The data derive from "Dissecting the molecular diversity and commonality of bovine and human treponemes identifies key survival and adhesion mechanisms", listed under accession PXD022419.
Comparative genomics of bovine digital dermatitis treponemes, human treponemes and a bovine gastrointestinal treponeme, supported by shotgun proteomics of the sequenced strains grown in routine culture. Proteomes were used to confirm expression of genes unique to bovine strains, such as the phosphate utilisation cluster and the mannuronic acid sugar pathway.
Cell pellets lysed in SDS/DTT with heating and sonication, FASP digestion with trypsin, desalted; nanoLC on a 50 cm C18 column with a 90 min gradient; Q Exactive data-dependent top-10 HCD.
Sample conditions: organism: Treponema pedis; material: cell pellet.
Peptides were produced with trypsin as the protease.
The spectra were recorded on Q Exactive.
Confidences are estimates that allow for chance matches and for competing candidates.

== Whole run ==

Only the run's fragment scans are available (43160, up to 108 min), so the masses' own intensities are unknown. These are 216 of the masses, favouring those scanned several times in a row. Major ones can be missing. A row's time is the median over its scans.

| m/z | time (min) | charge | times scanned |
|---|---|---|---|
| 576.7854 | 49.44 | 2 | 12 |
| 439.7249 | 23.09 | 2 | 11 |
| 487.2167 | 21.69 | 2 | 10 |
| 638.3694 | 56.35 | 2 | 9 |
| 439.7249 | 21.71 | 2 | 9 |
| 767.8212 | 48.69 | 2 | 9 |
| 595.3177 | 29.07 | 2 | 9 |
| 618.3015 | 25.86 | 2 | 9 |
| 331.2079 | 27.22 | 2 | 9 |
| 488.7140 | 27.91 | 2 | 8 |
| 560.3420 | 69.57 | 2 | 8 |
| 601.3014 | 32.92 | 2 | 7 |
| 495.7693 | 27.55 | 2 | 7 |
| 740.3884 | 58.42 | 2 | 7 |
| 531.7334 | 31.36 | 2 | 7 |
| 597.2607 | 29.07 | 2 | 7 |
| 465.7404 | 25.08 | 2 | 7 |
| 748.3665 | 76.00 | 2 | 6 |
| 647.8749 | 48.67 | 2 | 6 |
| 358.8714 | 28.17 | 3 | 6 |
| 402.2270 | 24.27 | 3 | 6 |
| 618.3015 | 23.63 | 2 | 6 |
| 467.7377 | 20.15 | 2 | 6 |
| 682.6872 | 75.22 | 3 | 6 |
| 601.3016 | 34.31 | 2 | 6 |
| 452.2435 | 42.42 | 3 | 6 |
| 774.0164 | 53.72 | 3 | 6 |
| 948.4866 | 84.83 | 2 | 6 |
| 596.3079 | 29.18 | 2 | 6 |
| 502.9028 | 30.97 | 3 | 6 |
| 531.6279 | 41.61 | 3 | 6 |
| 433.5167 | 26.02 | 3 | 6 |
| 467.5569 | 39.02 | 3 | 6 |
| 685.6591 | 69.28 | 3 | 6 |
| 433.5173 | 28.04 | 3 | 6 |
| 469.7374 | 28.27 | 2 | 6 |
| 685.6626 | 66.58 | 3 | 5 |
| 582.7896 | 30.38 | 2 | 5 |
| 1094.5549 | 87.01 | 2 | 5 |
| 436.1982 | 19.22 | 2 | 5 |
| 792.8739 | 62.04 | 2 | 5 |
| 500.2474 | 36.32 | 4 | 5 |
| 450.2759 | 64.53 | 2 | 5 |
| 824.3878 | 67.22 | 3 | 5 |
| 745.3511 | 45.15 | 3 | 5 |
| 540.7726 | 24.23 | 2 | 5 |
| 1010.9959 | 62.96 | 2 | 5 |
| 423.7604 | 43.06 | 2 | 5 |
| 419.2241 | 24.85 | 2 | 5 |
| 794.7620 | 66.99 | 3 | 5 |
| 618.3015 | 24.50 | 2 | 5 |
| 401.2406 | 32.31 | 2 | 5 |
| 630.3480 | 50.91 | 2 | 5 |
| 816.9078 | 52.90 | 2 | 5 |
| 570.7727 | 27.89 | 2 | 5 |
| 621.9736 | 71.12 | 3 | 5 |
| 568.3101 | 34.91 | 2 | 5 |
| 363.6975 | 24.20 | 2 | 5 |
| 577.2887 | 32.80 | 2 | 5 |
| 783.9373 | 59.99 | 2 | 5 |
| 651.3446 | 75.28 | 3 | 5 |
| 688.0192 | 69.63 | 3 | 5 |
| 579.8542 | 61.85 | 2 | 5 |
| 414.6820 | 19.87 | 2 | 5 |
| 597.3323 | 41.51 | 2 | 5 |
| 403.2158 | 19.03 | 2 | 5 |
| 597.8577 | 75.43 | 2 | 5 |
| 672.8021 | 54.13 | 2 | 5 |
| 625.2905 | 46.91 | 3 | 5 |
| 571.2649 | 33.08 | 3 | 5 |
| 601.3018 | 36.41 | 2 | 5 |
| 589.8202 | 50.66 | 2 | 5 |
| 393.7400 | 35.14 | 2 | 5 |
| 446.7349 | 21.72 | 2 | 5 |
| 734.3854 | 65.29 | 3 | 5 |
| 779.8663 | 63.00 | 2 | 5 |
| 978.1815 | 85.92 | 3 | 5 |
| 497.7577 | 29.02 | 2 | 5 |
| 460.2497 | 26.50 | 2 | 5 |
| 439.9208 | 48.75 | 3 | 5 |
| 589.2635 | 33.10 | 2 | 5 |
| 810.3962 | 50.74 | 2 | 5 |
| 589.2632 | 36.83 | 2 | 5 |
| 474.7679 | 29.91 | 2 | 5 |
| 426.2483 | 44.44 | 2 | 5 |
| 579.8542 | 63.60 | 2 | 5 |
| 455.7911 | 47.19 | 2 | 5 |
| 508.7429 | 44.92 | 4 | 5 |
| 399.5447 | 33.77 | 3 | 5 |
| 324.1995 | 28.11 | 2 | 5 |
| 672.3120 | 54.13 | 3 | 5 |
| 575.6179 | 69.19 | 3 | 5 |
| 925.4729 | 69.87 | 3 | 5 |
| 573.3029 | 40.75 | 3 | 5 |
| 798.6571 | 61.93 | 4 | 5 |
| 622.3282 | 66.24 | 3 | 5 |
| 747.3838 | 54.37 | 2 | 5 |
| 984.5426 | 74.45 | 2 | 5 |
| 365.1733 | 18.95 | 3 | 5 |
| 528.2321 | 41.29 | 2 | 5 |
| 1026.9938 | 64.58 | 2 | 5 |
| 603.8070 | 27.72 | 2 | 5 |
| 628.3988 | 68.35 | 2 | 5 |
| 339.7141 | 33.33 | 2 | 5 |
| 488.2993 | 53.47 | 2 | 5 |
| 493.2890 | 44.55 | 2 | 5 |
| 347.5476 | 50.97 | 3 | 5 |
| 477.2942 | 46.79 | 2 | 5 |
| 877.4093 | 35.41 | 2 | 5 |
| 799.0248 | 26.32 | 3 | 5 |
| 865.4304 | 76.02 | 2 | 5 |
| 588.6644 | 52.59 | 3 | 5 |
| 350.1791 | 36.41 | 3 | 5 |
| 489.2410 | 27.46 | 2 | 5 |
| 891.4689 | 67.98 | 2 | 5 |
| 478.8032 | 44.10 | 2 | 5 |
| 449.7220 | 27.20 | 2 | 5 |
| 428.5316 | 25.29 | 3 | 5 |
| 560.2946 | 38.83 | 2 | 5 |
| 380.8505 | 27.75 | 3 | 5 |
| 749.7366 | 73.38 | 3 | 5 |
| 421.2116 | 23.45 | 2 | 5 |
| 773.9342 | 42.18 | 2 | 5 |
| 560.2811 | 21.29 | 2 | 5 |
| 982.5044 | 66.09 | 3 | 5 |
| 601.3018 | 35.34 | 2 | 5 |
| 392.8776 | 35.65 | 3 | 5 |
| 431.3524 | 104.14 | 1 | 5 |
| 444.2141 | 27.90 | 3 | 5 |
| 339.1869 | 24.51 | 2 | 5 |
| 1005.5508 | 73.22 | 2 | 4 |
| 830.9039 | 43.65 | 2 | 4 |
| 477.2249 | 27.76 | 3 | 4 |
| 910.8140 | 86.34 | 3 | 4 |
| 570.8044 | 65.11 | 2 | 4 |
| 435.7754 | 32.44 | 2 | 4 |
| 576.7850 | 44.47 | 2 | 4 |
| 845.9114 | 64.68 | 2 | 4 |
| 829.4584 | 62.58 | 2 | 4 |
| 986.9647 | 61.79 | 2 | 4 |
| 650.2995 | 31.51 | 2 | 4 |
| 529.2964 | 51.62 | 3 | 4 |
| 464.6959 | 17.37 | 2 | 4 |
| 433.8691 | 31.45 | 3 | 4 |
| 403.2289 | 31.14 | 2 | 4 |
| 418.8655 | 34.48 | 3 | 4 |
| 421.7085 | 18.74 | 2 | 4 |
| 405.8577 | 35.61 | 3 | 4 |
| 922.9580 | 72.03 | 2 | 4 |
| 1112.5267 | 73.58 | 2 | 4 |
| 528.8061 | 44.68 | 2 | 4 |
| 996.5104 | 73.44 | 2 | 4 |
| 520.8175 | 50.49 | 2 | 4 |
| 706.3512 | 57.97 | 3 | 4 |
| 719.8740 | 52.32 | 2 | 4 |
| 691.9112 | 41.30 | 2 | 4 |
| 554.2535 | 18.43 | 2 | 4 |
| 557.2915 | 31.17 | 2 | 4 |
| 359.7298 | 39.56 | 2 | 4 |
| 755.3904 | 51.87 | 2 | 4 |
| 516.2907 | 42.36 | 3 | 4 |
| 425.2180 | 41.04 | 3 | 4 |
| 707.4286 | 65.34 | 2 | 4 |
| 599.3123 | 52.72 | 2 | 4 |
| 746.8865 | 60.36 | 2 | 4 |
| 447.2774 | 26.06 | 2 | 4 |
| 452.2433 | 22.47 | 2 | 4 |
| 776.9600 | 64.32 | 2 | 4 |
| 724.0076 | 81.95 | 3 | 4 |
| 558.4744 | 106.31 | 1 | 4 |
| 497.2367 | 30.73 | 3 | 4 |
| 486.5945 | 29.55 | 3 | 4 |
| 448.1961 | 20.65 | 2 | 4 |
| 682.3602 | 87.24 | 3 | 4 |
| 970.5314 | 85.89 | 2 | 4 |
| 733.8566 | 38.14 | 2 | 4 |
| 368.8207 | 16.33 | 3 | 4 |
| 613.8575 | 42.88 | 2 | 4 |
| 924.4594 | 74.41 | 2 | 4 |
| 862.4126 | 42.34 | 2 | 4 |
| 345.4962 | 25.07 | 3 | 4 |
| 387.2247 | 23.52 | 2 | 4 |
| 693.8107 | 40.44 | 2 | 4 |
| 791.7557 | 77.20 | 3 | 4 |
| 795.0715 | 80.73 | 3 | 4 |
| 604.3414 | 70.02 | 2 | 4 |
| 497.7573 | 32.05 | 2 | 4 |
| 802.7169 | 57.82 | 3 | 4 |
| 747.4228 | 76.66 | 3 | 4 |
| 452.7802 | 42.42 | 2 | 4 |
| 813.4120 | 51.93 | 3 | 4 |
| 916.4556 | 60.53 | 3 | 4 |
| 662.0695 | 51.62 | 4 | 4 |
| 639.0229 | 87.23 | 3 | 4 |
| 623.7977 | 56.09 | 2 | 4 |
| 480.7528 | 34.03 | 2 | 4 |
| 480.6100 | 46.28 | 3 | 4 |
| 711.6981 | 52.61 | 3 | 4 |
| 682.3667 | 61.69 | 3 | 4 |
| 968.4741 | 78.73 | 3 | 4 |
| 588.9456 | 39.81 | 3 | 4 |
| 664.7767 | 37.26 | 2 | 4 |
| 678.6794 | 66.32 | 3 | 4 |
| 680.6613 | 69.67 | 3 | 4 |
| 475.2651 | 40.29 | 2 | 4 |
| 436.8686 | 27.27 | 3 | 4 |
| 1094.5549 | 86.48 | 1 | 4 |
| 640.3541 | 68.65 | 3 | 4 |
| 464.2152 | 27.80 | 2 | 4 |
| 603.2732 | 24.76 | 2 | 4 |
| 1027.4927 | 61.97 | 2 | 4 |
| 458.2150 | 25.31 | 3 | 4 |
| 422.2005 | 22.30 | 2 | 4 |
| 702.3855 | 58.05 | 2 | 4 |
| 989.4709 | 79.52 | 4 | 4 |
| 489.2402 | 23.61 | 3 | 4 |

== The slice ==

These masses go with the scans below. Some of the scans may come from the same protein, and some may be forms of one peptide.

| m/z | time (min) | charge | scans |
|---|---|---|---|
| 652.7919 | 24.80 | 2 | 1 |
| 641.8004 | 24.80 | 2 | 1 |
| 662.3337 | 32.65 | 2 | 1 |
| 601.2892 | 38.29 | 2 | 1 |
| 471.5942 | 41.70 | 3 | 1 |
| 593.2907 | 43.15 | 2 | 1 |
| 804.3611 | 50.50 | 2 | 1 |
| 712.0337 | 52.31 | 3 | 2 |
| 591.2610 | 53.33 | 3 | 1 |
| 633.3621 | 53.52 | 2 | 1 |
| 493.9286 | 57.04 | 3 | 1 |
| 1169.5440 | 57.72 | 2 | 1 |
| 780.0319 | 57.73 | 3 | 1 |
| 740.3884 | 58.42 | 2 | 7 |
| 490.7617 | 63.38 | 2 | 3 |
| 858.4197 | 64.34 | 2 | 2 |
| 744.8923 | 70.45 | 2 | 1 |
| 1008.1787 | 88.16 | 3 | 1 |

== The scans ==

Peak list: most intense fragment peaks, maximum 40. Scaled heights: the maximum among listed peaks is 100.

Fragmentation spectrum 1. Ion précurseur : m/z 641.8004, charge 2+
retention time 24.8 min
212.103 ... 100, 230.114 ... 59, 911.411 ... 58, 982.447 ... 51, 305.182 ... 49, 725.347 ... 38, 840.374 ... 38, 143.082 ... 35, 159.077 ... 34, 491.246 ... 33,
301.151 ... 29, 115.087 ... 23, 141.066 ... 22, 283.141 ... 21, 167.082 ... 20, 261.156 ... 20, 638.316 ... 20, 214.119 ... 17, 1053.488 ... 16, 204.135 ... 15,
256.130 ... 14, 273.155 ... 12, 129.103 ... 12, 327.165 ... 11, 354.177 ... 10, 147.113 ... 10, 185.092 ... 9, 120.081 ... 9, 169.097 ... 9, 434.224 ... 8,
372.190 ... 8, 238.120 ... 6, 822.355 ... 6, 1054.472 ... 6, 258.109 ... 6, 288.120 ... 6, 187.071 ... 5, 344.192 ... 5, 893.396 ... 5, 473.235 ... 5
Proposed peptide: ASAAAADSFGETGK - 99%
Fragment ions: {"147.113": "y1", "204.135": "y2", "305.182": "y3", "434.224": "y4", "491.246": "y5", "638.316": "y6", "725.347": "y7", "840.374": "y8", "911.411": "y9", "982.447": "y10", "1053.488": "y11", "159.077": "b2", "230.114": "b3", "301.151": "b4", "372.190": "b5", "129.103": "y1-H2O", "473.235": "y5-H2O", "893.396": "y9-H2O", "141.066": "b2-H2O", "212.103": "b3-H2O", "283.141": "b4-H2O", "354.177": "b5-H2O", "273.155": "a4", "344.192": "a5", "115.087": "int(AA-CO)", "143.082": "int(AA)", "187.071": "int(AD)", "214.119": "int(AAA)", "258.109": "int(AAD)", "288.120": "int(GET)", "120.081": "immonium F"}

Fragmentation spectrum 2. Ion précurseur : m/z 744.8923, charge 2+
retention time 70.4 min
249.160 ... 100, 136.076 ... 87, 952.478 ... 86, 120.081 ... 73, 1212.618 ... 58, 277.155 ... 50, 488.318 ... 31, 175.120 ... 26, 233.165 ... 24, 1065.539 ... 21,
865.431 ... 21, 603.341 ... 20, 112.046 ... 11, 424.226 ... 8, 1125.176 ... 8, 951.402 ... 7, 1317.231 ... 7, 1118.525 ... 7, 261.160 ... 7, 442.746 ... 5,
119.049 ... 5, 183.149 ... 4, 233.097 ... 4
Proposed peptide: YIFLSFDDVLTR - 99%
Fragment ions: {"175.120": "y1", "488.318": "y4", "603.341": "y5", "865.431": "y7", "952.478": "y8", "1065.539": "y9", "1212.618": "y10", "277.155": "b2", "424.226": "b3", "249.160": "a2", "233.165": "int(IF-CO)", "261.160": "int(IF)", "120.081": "immonium F", "136.076": "immonium Y"}

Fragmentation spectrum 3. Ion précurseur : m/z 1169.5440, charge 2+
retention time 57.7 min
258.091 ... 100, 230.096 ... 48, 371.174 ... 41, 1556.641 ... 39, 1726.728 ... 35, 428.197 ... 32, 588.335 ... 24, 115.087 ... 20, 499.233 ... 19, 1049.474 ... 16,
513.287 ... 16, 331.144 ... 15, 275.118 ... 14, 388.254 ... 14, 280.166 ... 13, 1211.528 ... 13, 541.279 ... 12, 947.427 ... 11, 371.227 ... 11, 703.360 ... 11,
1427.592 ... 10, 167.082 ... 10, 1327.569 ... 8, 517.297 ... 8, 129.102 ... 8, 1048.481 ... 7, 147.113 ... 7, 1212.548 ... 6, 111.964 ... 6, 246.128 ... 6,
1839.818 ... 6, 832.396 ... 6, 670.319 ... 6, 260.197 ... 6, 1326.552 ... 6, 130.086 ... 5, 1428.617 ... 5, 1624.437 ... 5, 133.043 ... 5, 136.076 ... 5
Proposed peptide: AGIPC(cam)LGIETDYTDEDAEQLK - 99%
Fragment ions: {"147.113": "y1", "260.197": "y2", "388.254": "y3", "517.297": "y4", "588.335": "y5", "703.360": "y6", "832.396": "y7", "947.427": "y8", "1048.481": "y9", "1211.528": "y10", "1326.552": "y11", "1427.592": "y12", "1556.641": "y13", "1839.818": "y16", "499.233": "b5", "129.102": "y1-H2O", "130.086": "y1-NH3", "371.227": "y3-NH3", "331.144": "int(C(cam)LG)", "371.174": "int(IPC(cam))", "428.197": "int(GIPC(cam))", "541.279": "int(PC(cam)LGI)", "670.319": "int(PC(cam)LGIE)", "133.043": "immonium C(cam)", "136.076": "immonium Y"}

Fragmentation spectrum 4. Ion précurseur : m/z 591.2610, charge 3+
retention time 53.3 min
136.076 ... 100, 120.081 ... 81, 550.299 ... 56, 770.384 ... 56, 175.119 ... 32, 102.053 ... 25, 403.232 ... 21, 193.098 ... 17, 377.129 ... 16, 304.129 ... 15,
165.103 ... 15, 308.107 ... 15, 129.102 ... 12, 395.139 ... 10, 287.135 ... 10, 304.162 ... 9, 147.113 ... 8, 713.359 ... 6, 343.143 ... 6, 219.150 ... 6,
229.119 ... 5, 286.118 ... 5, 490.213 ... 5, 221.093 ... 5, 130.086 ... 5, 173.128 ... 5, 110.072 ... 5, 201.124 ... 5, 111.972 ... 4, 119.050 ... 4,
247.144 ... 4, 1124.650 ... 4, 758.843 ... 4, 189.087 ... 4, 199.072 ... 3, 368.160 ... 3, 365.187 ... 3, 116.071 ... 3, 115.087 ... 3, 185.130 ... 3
Proposed peptide: FC(cam)SIYDSEGYFVER - 99%
Fragment ions: {"175.119": "y1", "304.162": "y2", "403.232": "y3", "550.299": "y4", "713.359": "y5", "770.384": "y6", "308.107": "b2", "395.139": "b3", "287.135": "y2-NH3", "377.129": "b3-H2O", "490.213": "b4-H2O", "173.128": "int(SI-CO)", "193.098": "int(GY-CO)", "201.124": "int(SI)", "219.150": "int(FV-CO)", "221.093": "int(GY)", "229.119": "int(VE)", "247.144": "int(FV)", "368.160": "int(GYF)", "120.081": "immonium F", "136.076": "immonium Y"}

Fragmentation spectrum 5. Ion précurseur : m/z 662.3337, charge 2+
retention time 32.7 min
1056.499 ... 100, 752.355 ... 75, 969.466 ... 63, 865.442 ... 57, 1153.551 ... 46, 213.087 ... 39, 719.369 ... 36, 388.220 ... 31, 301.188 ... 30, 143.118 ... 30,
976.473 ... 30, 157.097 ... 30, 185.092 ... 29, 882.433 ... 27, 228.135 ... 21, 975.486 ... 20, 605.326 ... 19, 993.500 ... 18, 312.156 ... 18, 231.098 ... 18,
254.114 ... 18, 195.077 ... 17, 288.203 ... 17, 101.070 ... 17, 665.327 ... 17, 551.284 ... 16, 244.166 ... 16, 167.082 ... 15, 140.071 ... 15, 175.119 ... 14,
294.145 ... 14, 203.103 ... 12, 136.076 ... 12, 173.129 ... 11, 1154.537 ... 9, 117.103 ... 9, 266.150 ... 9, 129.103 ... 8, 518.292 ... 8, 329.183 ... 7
Proposed peptide: GLPSSYNSTEIR - 99%
Fragment ions: {"175.119": "y1", "288.203": "y2", "518.292": "y4", "605.326": "y5", "719.369": "y6", "882.433": "y7", "969.466": "y8", "1056.499": "y9", "1153.551": "y10", "143.118": "a2", "136.076": "immonium Y"}
Probable co-eluting peptide: ETVQLSNYSGPK (2+), giving b2 231.098, y2 244.166, y3 301.188, y4 388.220, y5 551.284, y6 665.327, y7 752.355, y8 865.442, y9 993.500

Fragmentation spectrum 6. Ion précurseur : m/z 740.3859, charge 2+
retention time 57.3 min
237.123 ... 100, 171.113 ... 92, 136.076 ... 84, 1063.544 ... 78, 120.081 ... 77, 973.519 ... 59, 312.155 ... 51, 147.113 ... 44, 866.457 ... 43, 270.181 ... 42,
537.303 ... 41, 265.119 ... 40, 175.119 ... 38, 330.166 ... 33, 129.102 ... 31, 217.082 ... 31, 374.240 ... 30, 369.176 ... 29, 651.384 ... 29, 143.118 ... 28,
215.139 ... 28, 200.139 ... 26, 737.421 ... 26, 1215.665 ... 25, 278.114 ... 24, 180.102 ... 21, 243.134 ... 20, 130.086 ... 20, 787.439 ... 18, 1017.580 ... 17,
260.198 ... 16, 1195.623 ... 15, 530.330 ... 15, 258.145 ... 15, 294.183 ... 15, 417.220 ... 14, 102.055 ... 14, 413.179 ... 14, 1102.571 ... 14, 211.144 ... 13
Proposed peptide: TYLESVAADELLR - 85%; VGLM(ox)PNSNPLFFK - 5%
The fragments do not clearly separate these candidates.
Fragment ions (best match): {"175.119": "y1", "530.330": "y4", "787.439": "y7", "973.519": "y9", "1102.571": "y10", "1215.665": "y11", "265.119": "b2", "237.123": "a2", "258.145": "int(SVA)", "312.155": "int(LES-H2O)", "330.166": "int(LES)", "102.055": "immonium E", "136.076": "immonium Y"}
Probable co-eluting peptide: IGLSEIETVYNIK (2+), giving y1 147.113, b2 171.113, y2 260.198, y3 374.240, y4 537.303, y6 737.421, y7 866.457, y10 1195.623

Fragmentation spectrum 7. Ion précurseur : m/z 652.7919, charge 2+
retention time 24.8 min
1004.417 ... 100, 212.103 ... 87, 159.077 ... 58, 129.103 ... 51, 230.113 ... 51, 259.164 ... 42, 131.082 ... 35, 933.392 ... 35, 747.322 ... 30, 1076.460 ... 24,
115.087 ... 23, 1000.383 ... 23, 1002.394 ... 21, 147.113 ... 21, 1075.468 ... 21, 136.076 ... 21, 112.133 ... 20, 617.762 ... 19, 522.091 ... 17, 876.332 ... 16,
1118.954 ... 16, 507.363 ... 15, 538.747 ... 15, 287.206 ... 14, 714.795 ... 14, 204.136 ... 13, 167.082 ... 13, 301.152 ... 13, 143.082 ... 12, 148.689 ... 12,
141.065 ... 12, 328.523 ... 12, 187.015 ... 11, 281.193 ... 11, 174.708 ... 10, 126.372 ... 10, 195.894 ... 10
Compared with scan 1, this peptide measures about 21.98 Da heavier. The peaks in common include that scan's b2, b3, b4, y1 and y2. Moved by the same mass: scan 1's y7 to 747.322, y9 to 933.392, y10 to 1004.417, y11 to 1075.468.
Proposed peptide: ASAAAADSFGETGK with a sodium ion in place of a proton (+21.982 Da); the site is not settled - 90%
Fragment ions: {"147.113": "y1", "204.136": "y2", "747.322": "y7", "933.392": "y9", "1004.417": "y10", "1075.468": "y11", "159.077": "b2", "230.113": "b3", "301.152": "b4", "1000.383": "b11", "129.103": "y1-H2O", "141.065": "b2-H2O", "212.103": "b3-H2O", "131.082": "a2", "115.087": "int(AA-CO)", "143.082": "int(AA)"}

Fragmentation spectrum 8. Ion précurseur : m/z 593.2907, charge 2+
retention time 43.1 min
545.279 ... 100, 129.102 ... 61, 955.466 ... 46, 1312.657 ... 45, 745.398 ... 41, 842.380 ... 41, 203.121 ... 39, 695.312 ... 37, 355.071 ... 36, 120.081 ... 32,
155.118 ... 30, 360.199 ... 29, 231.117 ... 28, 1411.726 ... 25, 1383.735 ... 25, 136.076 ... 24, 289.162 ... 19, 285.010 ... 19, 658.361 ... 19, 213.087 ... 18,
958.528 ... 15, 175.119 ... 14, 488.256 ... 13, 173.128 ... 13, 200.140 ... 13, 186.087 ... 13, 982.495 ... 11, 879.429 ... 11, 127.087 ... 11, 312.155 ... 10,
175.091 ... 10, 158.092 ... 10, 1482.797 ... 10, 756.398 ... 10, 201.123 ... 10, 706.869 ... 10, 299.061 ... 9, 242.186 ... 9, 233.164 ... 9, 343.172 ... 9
Proposed peptide: VMLFYENNR - 99%
Fragment ions: {"175.119": "y1", "289.162": "y2", "695.312": "y5", "842.380": "y6", "955.466": "y7", "231.117": "b2", "158.092": "y1-NH3", "203.121": "a2", "120.081": "immonium F", "136.076": "immonium Y"}

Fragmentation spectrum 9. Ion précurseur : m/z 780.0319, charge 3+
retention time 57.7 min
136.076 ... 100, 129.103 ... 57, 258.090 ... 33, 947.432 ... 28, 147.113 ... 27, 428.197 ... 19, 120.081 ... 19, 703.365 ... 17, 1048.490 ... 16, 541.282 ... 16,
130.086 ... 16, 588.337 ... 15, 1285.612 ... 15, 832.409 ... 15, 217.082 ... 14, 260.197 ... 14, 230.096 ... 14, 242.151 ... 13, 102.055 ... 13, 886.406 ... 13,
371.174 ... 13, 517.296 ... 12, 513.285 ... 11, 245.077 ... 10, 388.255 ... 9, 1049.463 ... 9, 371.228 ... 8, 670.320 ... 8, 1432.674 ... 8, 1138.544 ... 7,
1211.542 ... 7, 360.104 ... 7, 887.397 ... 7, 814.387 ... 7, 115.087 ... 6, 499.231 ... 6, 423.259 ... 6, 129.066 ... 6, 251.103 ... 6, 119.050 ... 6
The same neutral mass as scan 3, at another charge and at about the same time. The peaks in common include that scan's y3, y4, y5, y6, y7, y8, y9 and y10.
Proposed peptide: AGIPC(cam)LGIETDYTDEDAEQLK - 99%
Fragment ions: {"147.113": "y1", "260.197": "y2", "388.255": "y3", "517.296": "y4", "588.337": "y5", "703.365": "y6", "832.409": "y7", "947.432": "y8", "1048.490": "y9", "1211.542": "y10", "129.066": "b2", "242.151": "b3", "499.231": "b5", "129.103": "y1-H2O", "130.086": "y1-NH3", "371.228": "y3-NH3", "814.387": "y7-H2O", "217.082": "int(TD)", "230.096": "int(PC(cam)-CO)", "245.077": "int(DE)", "258.090": "int(PC(cam))", "360.104": "int(DED)", "371.174": "int(IPC(cam))", "428.197": "int(GIPC(cam))", "541.282": "int(PC(cam)LGI)", "670.320": "int(PC(cam)LGIE)", "102.055": "immonium E", "136.076": "immonium Y"}

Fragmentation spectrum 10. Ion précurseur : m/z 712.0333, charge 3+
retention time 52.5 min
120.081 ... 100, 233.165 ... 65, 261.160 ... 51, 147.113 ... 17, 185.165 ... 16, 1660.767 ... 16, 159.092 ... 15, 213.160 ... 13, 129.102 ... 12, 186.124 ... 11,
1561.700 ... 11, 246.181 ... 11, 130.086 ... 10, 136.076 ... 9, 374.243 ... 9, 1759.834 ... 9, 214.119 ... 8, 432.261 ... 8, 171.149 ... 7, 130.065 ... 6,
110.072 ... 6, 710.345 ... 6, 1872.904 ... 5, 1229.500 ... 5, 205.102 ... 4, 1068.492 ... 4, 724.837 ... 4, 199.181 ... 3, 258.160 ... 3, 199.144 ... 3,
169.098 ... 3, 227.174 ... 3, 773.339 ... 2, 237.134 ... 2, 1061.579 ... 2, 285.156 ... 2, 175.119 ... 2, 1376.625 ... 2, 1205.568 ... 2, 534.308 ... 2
Proposed peptide: FLLVVNAGNHDKDYDWVK selected as M+1 - 90%
Fragment ions: {"147.113": "y1", "246.181": "y2", "432.261": "y3", "710.345": "y5", "1068.492": "y8", "1205.568": "y9", "1376.625": "y11", "1561.700": "y13", "1660.767": "y14", "1759.834": "y15", "1872.904": "y16", "261.160": "b2", "374.243": "b3", "129.102": "y1-H2O", "130.086": "y1-NH3", "233.165": "a2", "171.149": "int(VV-CO)", "185.165": "int(LV-CO)", "186.124": "int(VN-CO)", "199.144": "int(VV)", "199.181": "int(LL-CO)", "213.160": "int(LV)", "214.119": "int(VN)", "227.174": "int(LL)", "285.156": "int(VNA)", "110.072": "immonium H", "120.081": "immonium F", "136.076": "immonium Y", "159.092": "immonium W"}

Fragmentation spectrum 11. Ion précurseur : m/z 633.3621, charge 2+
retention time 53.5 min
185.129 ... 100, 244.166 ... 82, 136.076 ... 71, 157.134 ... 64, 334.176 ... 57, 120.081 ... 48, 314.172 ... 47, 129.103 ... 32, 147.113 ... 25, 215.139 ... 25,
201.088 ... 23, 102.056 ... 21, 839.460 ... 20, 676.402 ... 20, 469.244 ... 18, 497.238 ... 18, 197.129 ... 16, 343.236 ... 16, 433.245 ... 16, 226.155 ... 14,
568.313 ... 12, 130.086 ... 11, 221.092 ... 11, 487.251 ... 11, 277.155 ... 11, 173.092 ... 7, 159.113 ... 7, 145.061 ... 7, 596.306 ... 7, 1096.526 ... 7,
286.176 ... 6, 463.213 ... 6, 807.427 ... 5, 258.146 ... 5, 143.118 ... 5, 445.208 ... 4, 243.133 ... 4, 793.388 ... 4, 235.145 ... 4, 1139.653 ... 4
Proposed peptide: LAEIYGLYVPK - 99%
Fragment ions: {"147.113": "y1", "244.166": "y2", "343.236": "y3", "676.402": "y6", "839.460": "y7", "185.129": "b2", "314.172": "b3", "129.103": "y1-H2O", "130.086": "y1-NH3", "226.155": "y2-H2O", "157.134": "a2", "286.176": "a3", "173.092": "int(AE-CO)", "197.129": "int(VP)", "201.088": "int(AE)", "215.139": "int(EI-CO)", "221.092": "int(YG)", "243.133": "int(EI)", "277.155": "int(IY)", "334.176": "int(IYG)", "433.245": "int(GLYV)", "497.238": "int(YGLY)", "102.056": "immonium E", "136.076": "immonium Y"}

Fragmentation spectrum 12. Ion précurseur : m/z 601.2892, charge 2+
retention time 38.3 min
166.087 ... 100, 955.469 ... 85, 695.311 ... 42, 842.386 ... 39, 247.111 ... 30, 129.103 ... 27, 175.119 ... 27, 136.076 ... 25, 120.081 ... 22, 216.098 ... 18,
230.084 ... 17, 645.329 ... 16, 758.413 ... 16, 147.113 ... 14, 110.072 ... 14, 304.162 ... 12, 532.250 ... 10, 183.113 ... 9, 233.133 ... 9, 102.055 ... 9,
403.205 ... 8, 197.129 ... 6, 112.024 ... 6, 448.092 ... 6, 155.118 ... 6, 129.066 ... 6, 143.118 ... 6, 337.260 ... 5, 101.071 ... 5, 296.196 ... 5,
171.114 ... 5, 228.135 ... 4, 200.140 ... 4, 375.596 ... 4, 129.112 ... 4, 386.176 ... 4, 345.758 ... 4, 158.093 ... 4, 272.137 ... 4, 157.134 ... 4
Relative to scan 8, this peptide measures about 16.00 Da heavier. The peaks in common include scan 8's y1, y5, y6 and y7. Shifted by that mass: that scan's b2 to 247.111.
Proposed peptide: VM(ox)LFYENNR - 99%
Fragment ions: {"175.119": "y1", "403.205": "y3", "532.250": "y4", "695.311": "y5", "842.386": "y6", "955.469": "y7", "247.111": "b2", "158.093": "y1-NH3", "272.137": "y2-NH3", "386.176": "y3-NH3", "183.113": "b2-CH4SO", "296.196": "b3-CH4SO", "102.055": "immonium E", "120.081": "immonium F", "129.112": "immonium R", "136.076": "immonium Y"}

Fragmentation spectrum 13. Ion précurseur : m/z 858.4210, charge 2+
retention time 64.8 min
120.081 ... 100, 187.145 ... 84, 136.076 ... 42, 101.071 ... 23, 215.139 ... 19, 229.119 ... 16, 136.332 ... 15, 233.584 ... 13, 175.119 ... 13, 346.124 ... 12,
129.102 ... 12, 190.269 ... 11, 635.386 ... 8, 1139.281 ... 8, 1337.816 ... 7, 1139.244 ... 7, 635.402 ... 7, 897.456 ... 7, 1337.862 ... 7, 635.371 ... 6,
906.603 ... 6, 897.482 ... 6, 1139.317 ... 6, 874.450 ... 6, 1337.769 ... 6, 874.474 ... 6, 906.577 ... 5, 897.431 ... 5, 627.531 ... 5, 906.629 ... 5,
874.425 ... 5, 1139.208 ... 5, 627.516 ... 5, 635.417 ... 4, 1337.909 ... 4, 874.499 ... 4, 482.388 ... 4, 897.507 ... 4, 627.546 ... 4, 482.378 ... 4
Proposed peptide: TITEDMQFDSFILR - 90%
Fragment ions: {"175.119": "y1", "635.386": "y5", "897.482": "y7", "215.139": "b2", "187.145": "a2", "346.124": "int(TED)", "101.071": "immonium Q", "120.081": "immonium F"}

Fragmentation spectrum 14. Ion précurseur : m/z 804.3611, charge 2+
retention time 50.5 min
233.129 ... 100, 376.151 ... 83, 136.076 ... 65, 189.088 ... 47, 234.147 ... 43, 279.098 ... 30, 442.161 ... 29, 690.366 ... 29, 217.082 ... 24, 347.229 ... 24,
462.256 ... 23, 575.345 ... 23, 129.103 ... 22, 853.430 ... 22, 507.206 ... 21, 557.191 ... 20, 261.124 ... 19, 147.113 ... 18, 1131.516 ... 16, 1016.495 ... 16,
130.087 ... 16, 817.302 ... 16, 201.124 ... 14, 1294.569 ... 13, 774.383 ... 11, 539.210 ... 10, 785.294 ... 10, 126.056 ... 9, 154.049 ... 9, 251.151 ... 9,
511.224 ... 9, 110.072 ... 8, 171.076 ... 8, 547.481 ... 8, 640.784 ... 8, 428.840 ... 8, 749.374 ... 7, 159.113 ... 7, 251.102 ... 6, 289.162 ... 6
Proposed peptide: SEPYDYYDIDISK - 99%
Fragment ions: {"147.113": "y1", "234.147": "y2", "347.229": "y3", "462.256": "y4", "575.345": "y5", "690.366": "y6", "853.430": "y7", "1016.495": "y8", "1131.516": "y9", "217.082": "b2", "129.103": "y1-H2O", "130.087": "y1-NH3", "189.088": "a2", "201.124": "int(IS)", "233.129": "int(PY-CO)", "251.102": "int(YD-CO)", "261.124": "int(PY)", "279.098": "int(YD)", "376.151": "int(PYD)", "442.161": "int(YDY)", "507.206": "int(YDID)", "557.191": "int(DYYD)", "817.302": "int(PYDYYD)", "136.076": "immonium Y"}

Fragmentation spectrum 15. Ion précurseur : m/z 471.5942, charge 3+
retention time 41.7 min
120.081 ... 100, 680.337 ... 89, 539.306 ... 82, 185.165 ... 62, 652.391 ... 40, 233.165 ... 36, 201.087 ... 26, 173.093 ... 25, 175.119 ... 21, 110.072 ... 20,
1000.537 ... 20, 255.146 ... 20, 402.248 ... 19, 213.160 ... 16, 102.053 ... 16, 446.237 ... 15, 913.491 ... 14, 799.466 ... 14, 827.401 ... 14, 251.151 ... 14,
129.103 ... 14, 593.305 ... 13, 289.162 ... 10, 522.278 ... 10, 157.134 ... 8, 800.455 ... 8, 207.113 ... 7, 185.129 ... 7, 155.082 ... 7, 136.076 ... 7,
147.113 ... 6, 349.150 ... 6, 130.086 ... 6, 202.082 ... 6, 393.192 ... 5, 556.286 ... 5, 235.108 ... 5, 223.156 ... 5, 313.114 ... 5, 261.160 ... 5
Proposed peptide: VLAESNFIHLNR - 99%
Fragment ions: {"175.119": "y1", "289.162": "y2", "402.248": "y3", "539.306": "y4", "652.391": "y5", "799.466": "y6", "913.491": "y7", "1000.537": "y8", "213.160": "b2", "522.278": "y4-NH3", "556.286": "y9-H2O^2", "185.165": "a2", "157.134": "int(LA-CO)", "173.093": "int(AE-CO)", "185.129": "int(LA)", "201.087": "int(AE)", "202.082": "int(SN)", "223.156": "int(IH-CO)", "233.165": "int(FI-CO)", "251.151": "int(IH)", "261.160": "int(FI)", "349.150": "int(SNF)", "110.072": "immonium H", "120.081": "immonium F"}

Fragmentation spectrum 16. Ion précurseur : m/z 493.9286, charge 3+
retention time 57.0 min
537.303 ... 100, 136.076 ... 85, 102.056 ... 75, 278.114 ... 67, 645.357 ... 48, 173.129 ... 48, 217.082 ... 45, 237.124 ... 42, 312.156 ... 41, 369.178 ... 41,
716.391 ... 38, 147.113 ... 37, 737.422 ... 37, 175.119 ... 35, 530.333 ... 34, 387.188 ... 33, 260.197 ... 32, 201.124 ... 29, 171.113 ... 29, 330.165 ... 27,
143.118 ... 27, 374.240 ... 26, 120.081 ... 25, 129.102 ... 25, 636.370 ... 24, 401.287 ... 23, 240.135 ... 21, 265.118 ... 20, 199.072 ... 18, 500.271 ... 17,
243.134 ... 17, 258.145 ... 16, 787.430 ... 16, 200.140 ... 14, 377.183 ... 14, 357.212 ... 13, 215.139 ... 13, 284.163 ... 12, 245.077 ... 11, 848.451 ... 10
The same neutral mass as scan 6, at another charge and at about the same time. Shared peaks include scan 6's b2, y1, y4 and y7.
Proposed peptide: TYLESVAADELLR - 99%
Fragment ions: {"175.119": "y1", "401.287": "y3", "530.333": "y4", "645.357": "y5", "716.391": "y6", "787.430": "y7", "265.118": "b2", "237.124": "a2", "240.135": "int(SVA-H2O)", "258.145": "int(SVA)", "312.156": "int(LES-H2O)", "330.165": "int(LES)", "387.188": "int(ESVA)", "102.056": "immonium E", "136.076": "immonium Y"}
Probable co-eluting peptide: IGLSEIETVYNIK (3+), giving y1 147.113, b2 171.113, y2 260.197, y3 374.240, b5 500.271, y4 537.303, y5 636.370, y6 737.422

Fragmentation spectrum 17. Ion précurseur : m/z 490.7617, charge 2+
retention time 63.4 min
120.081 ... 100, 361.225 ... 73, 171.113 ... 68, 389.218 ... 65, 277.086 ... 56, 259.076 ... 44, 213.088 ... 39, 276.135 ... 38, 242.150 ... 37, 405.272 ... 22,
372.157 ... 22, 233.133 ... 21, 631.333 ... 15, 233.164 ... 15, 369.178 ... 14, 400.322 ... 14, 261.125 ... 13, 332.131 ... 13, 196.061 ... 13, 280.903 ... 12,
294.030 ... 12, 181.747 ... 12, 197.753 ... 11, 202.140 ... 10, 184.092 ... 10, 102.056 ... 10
Proposed peptide: IGAFIEM(ox)LA - 95%
Fragment ions: {"171.113": "b2", "242.150": "b3", "389.218": "b4", "631.333": "b6", "361.225": "a4", "276.135": "int(GAF)", "102.056": "immonium E", "120.081": "immonium F"}

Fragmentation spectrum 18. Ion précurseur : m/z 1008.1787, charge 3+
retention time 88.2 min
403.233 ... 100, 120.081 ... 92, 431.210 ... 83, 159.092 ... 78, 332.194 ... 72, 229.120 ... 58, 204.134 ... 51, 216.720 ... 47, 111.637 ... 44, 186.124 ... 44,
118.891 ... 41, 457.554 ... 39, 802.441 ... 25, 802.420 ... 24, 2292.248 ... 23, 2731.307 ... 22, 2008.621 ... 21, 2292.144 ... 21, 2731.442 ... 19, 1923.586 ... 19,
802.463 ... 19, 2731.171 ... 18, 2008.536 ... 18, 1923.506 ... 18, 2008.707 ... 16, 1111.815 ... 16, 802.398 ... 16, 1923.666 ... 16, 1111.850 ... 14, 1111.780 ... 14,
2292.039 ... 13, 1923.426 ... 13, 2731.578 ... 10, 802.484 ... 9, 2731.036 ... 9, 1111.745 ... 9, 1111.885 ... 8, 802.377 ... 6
Proposed peptide: VETLDPWFLFGLGVVC(cam)GC(cam)GIAGSAIAQGK - 60%
Fragment ions: {"204.134": "y2", "332.194": "y3", "403.233": "y4", "802.441": "y9", "229.120": "b2", "2292.144": "b21", "186.124": "y2-H2O", "431.210": "int(PWF)", "120.081": "immonium F", "159.092": "immonium W"}

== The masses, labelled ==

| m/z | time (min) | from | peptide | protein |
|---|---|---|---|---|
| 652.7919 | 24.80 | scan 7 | ASAAAADSFGETGK with a sodium ion in place of a proton (+21.982 Da) (unlocalised) | ntpK |
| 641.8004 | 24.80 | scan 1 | ASAAAADSFGETGK | ntpK |
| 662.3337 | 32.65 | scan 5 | GLPSSYNSTEIR | DUF4912 domain-containing protein (S5ZTY4) |
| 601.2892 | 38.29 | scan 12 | VM(ox)LFYENNR | DUF4912 domain-containing protein (S5ZTY4) |
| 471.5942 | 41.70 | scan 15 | VLAESNFIHLNR | DUF4912 domain-containing protein (S5ZTY4) |
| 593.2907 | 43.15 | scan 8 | VMLFYENNR | DUF4912 domain-containing protein (S5ZTY4) |
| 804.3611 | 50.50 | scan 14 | SEPYDYYDIDISK | DUF4912 domain-containing protein (S5ZTY4) |
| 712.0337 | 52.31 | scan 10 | FLLVVNAGNHDKDYDWVK selected as M+1 | gcvT |
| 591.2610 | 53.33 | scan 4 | FC(cam)SIYDSEGYFVER | (R)-2-hydroxyglutaryl-CoA dehydratase subunit beta (S5ZK33) |
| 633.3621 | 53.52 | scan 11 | LAEIYGLYVPK | DUF4912 domain-containing protein (S5ZTY4) |
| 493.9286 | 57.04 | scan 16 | TYLESVAADELLR | DUF4912 domain-containing protein (S5ZTY4) |
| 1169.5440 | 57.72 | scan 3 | AGIPC(cam)LGIETDYTDEDAEQLK | (R)-2-hydroxyglutaryl-CoA dehydratase subunit beta (S5ZK33) |
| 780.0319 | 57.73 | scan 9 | AGIPC(cam)LGIETDYTDEDAEQLK | (R)-2-hydroxyglutaryl-CoA dehydratase subunit beta (S5ZK33) |
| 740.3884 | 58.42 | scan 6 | TYLESVAADELLR | DUF4912 domain-containing protein (S5ZTY4) |
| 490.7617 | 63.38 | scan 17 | IGAFIEM(ox)LA | (R)-2-hydroxyglutaryl-CoA dehydratase subunit beta (S5ZK33) |
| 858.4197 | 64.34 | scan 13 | TITEDMQFDSFILR | DUF4912 domain-containing protein (S5ZTY4) |
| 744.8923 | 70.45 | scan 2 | YIFLSFDDVLTR | DUF4912 domain-containing protein (S5ZTY4) |
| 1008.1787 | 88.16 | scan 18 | VETLDPWFLFGLGVVC(cam)GC(cam)GIAGSAIAQGK (uncertain) | ntpK, if the peptide is right |

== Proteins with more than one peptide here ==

- Scans 2, 5, 6, 8, 11, 12, 13, 14, 15 and 16: 8 peptides of DUF4912 domain-containing protein (TPE_1104, S5ZTY4, Treponema pedis). These scans cover residues 6-29, 79-90, 112-147, 153-164 and 178-189 of its 239 residues.
- Scans 3, 4, 9 and 17: 3 peptides of (R)-2-hydroxyglutaryl-CoA dehydratase subunit beta (TPE_0431, S5ZK33, Treponema pedis). These scans cover residues 369-382, 387-407 and 410-418 of its 418 residues.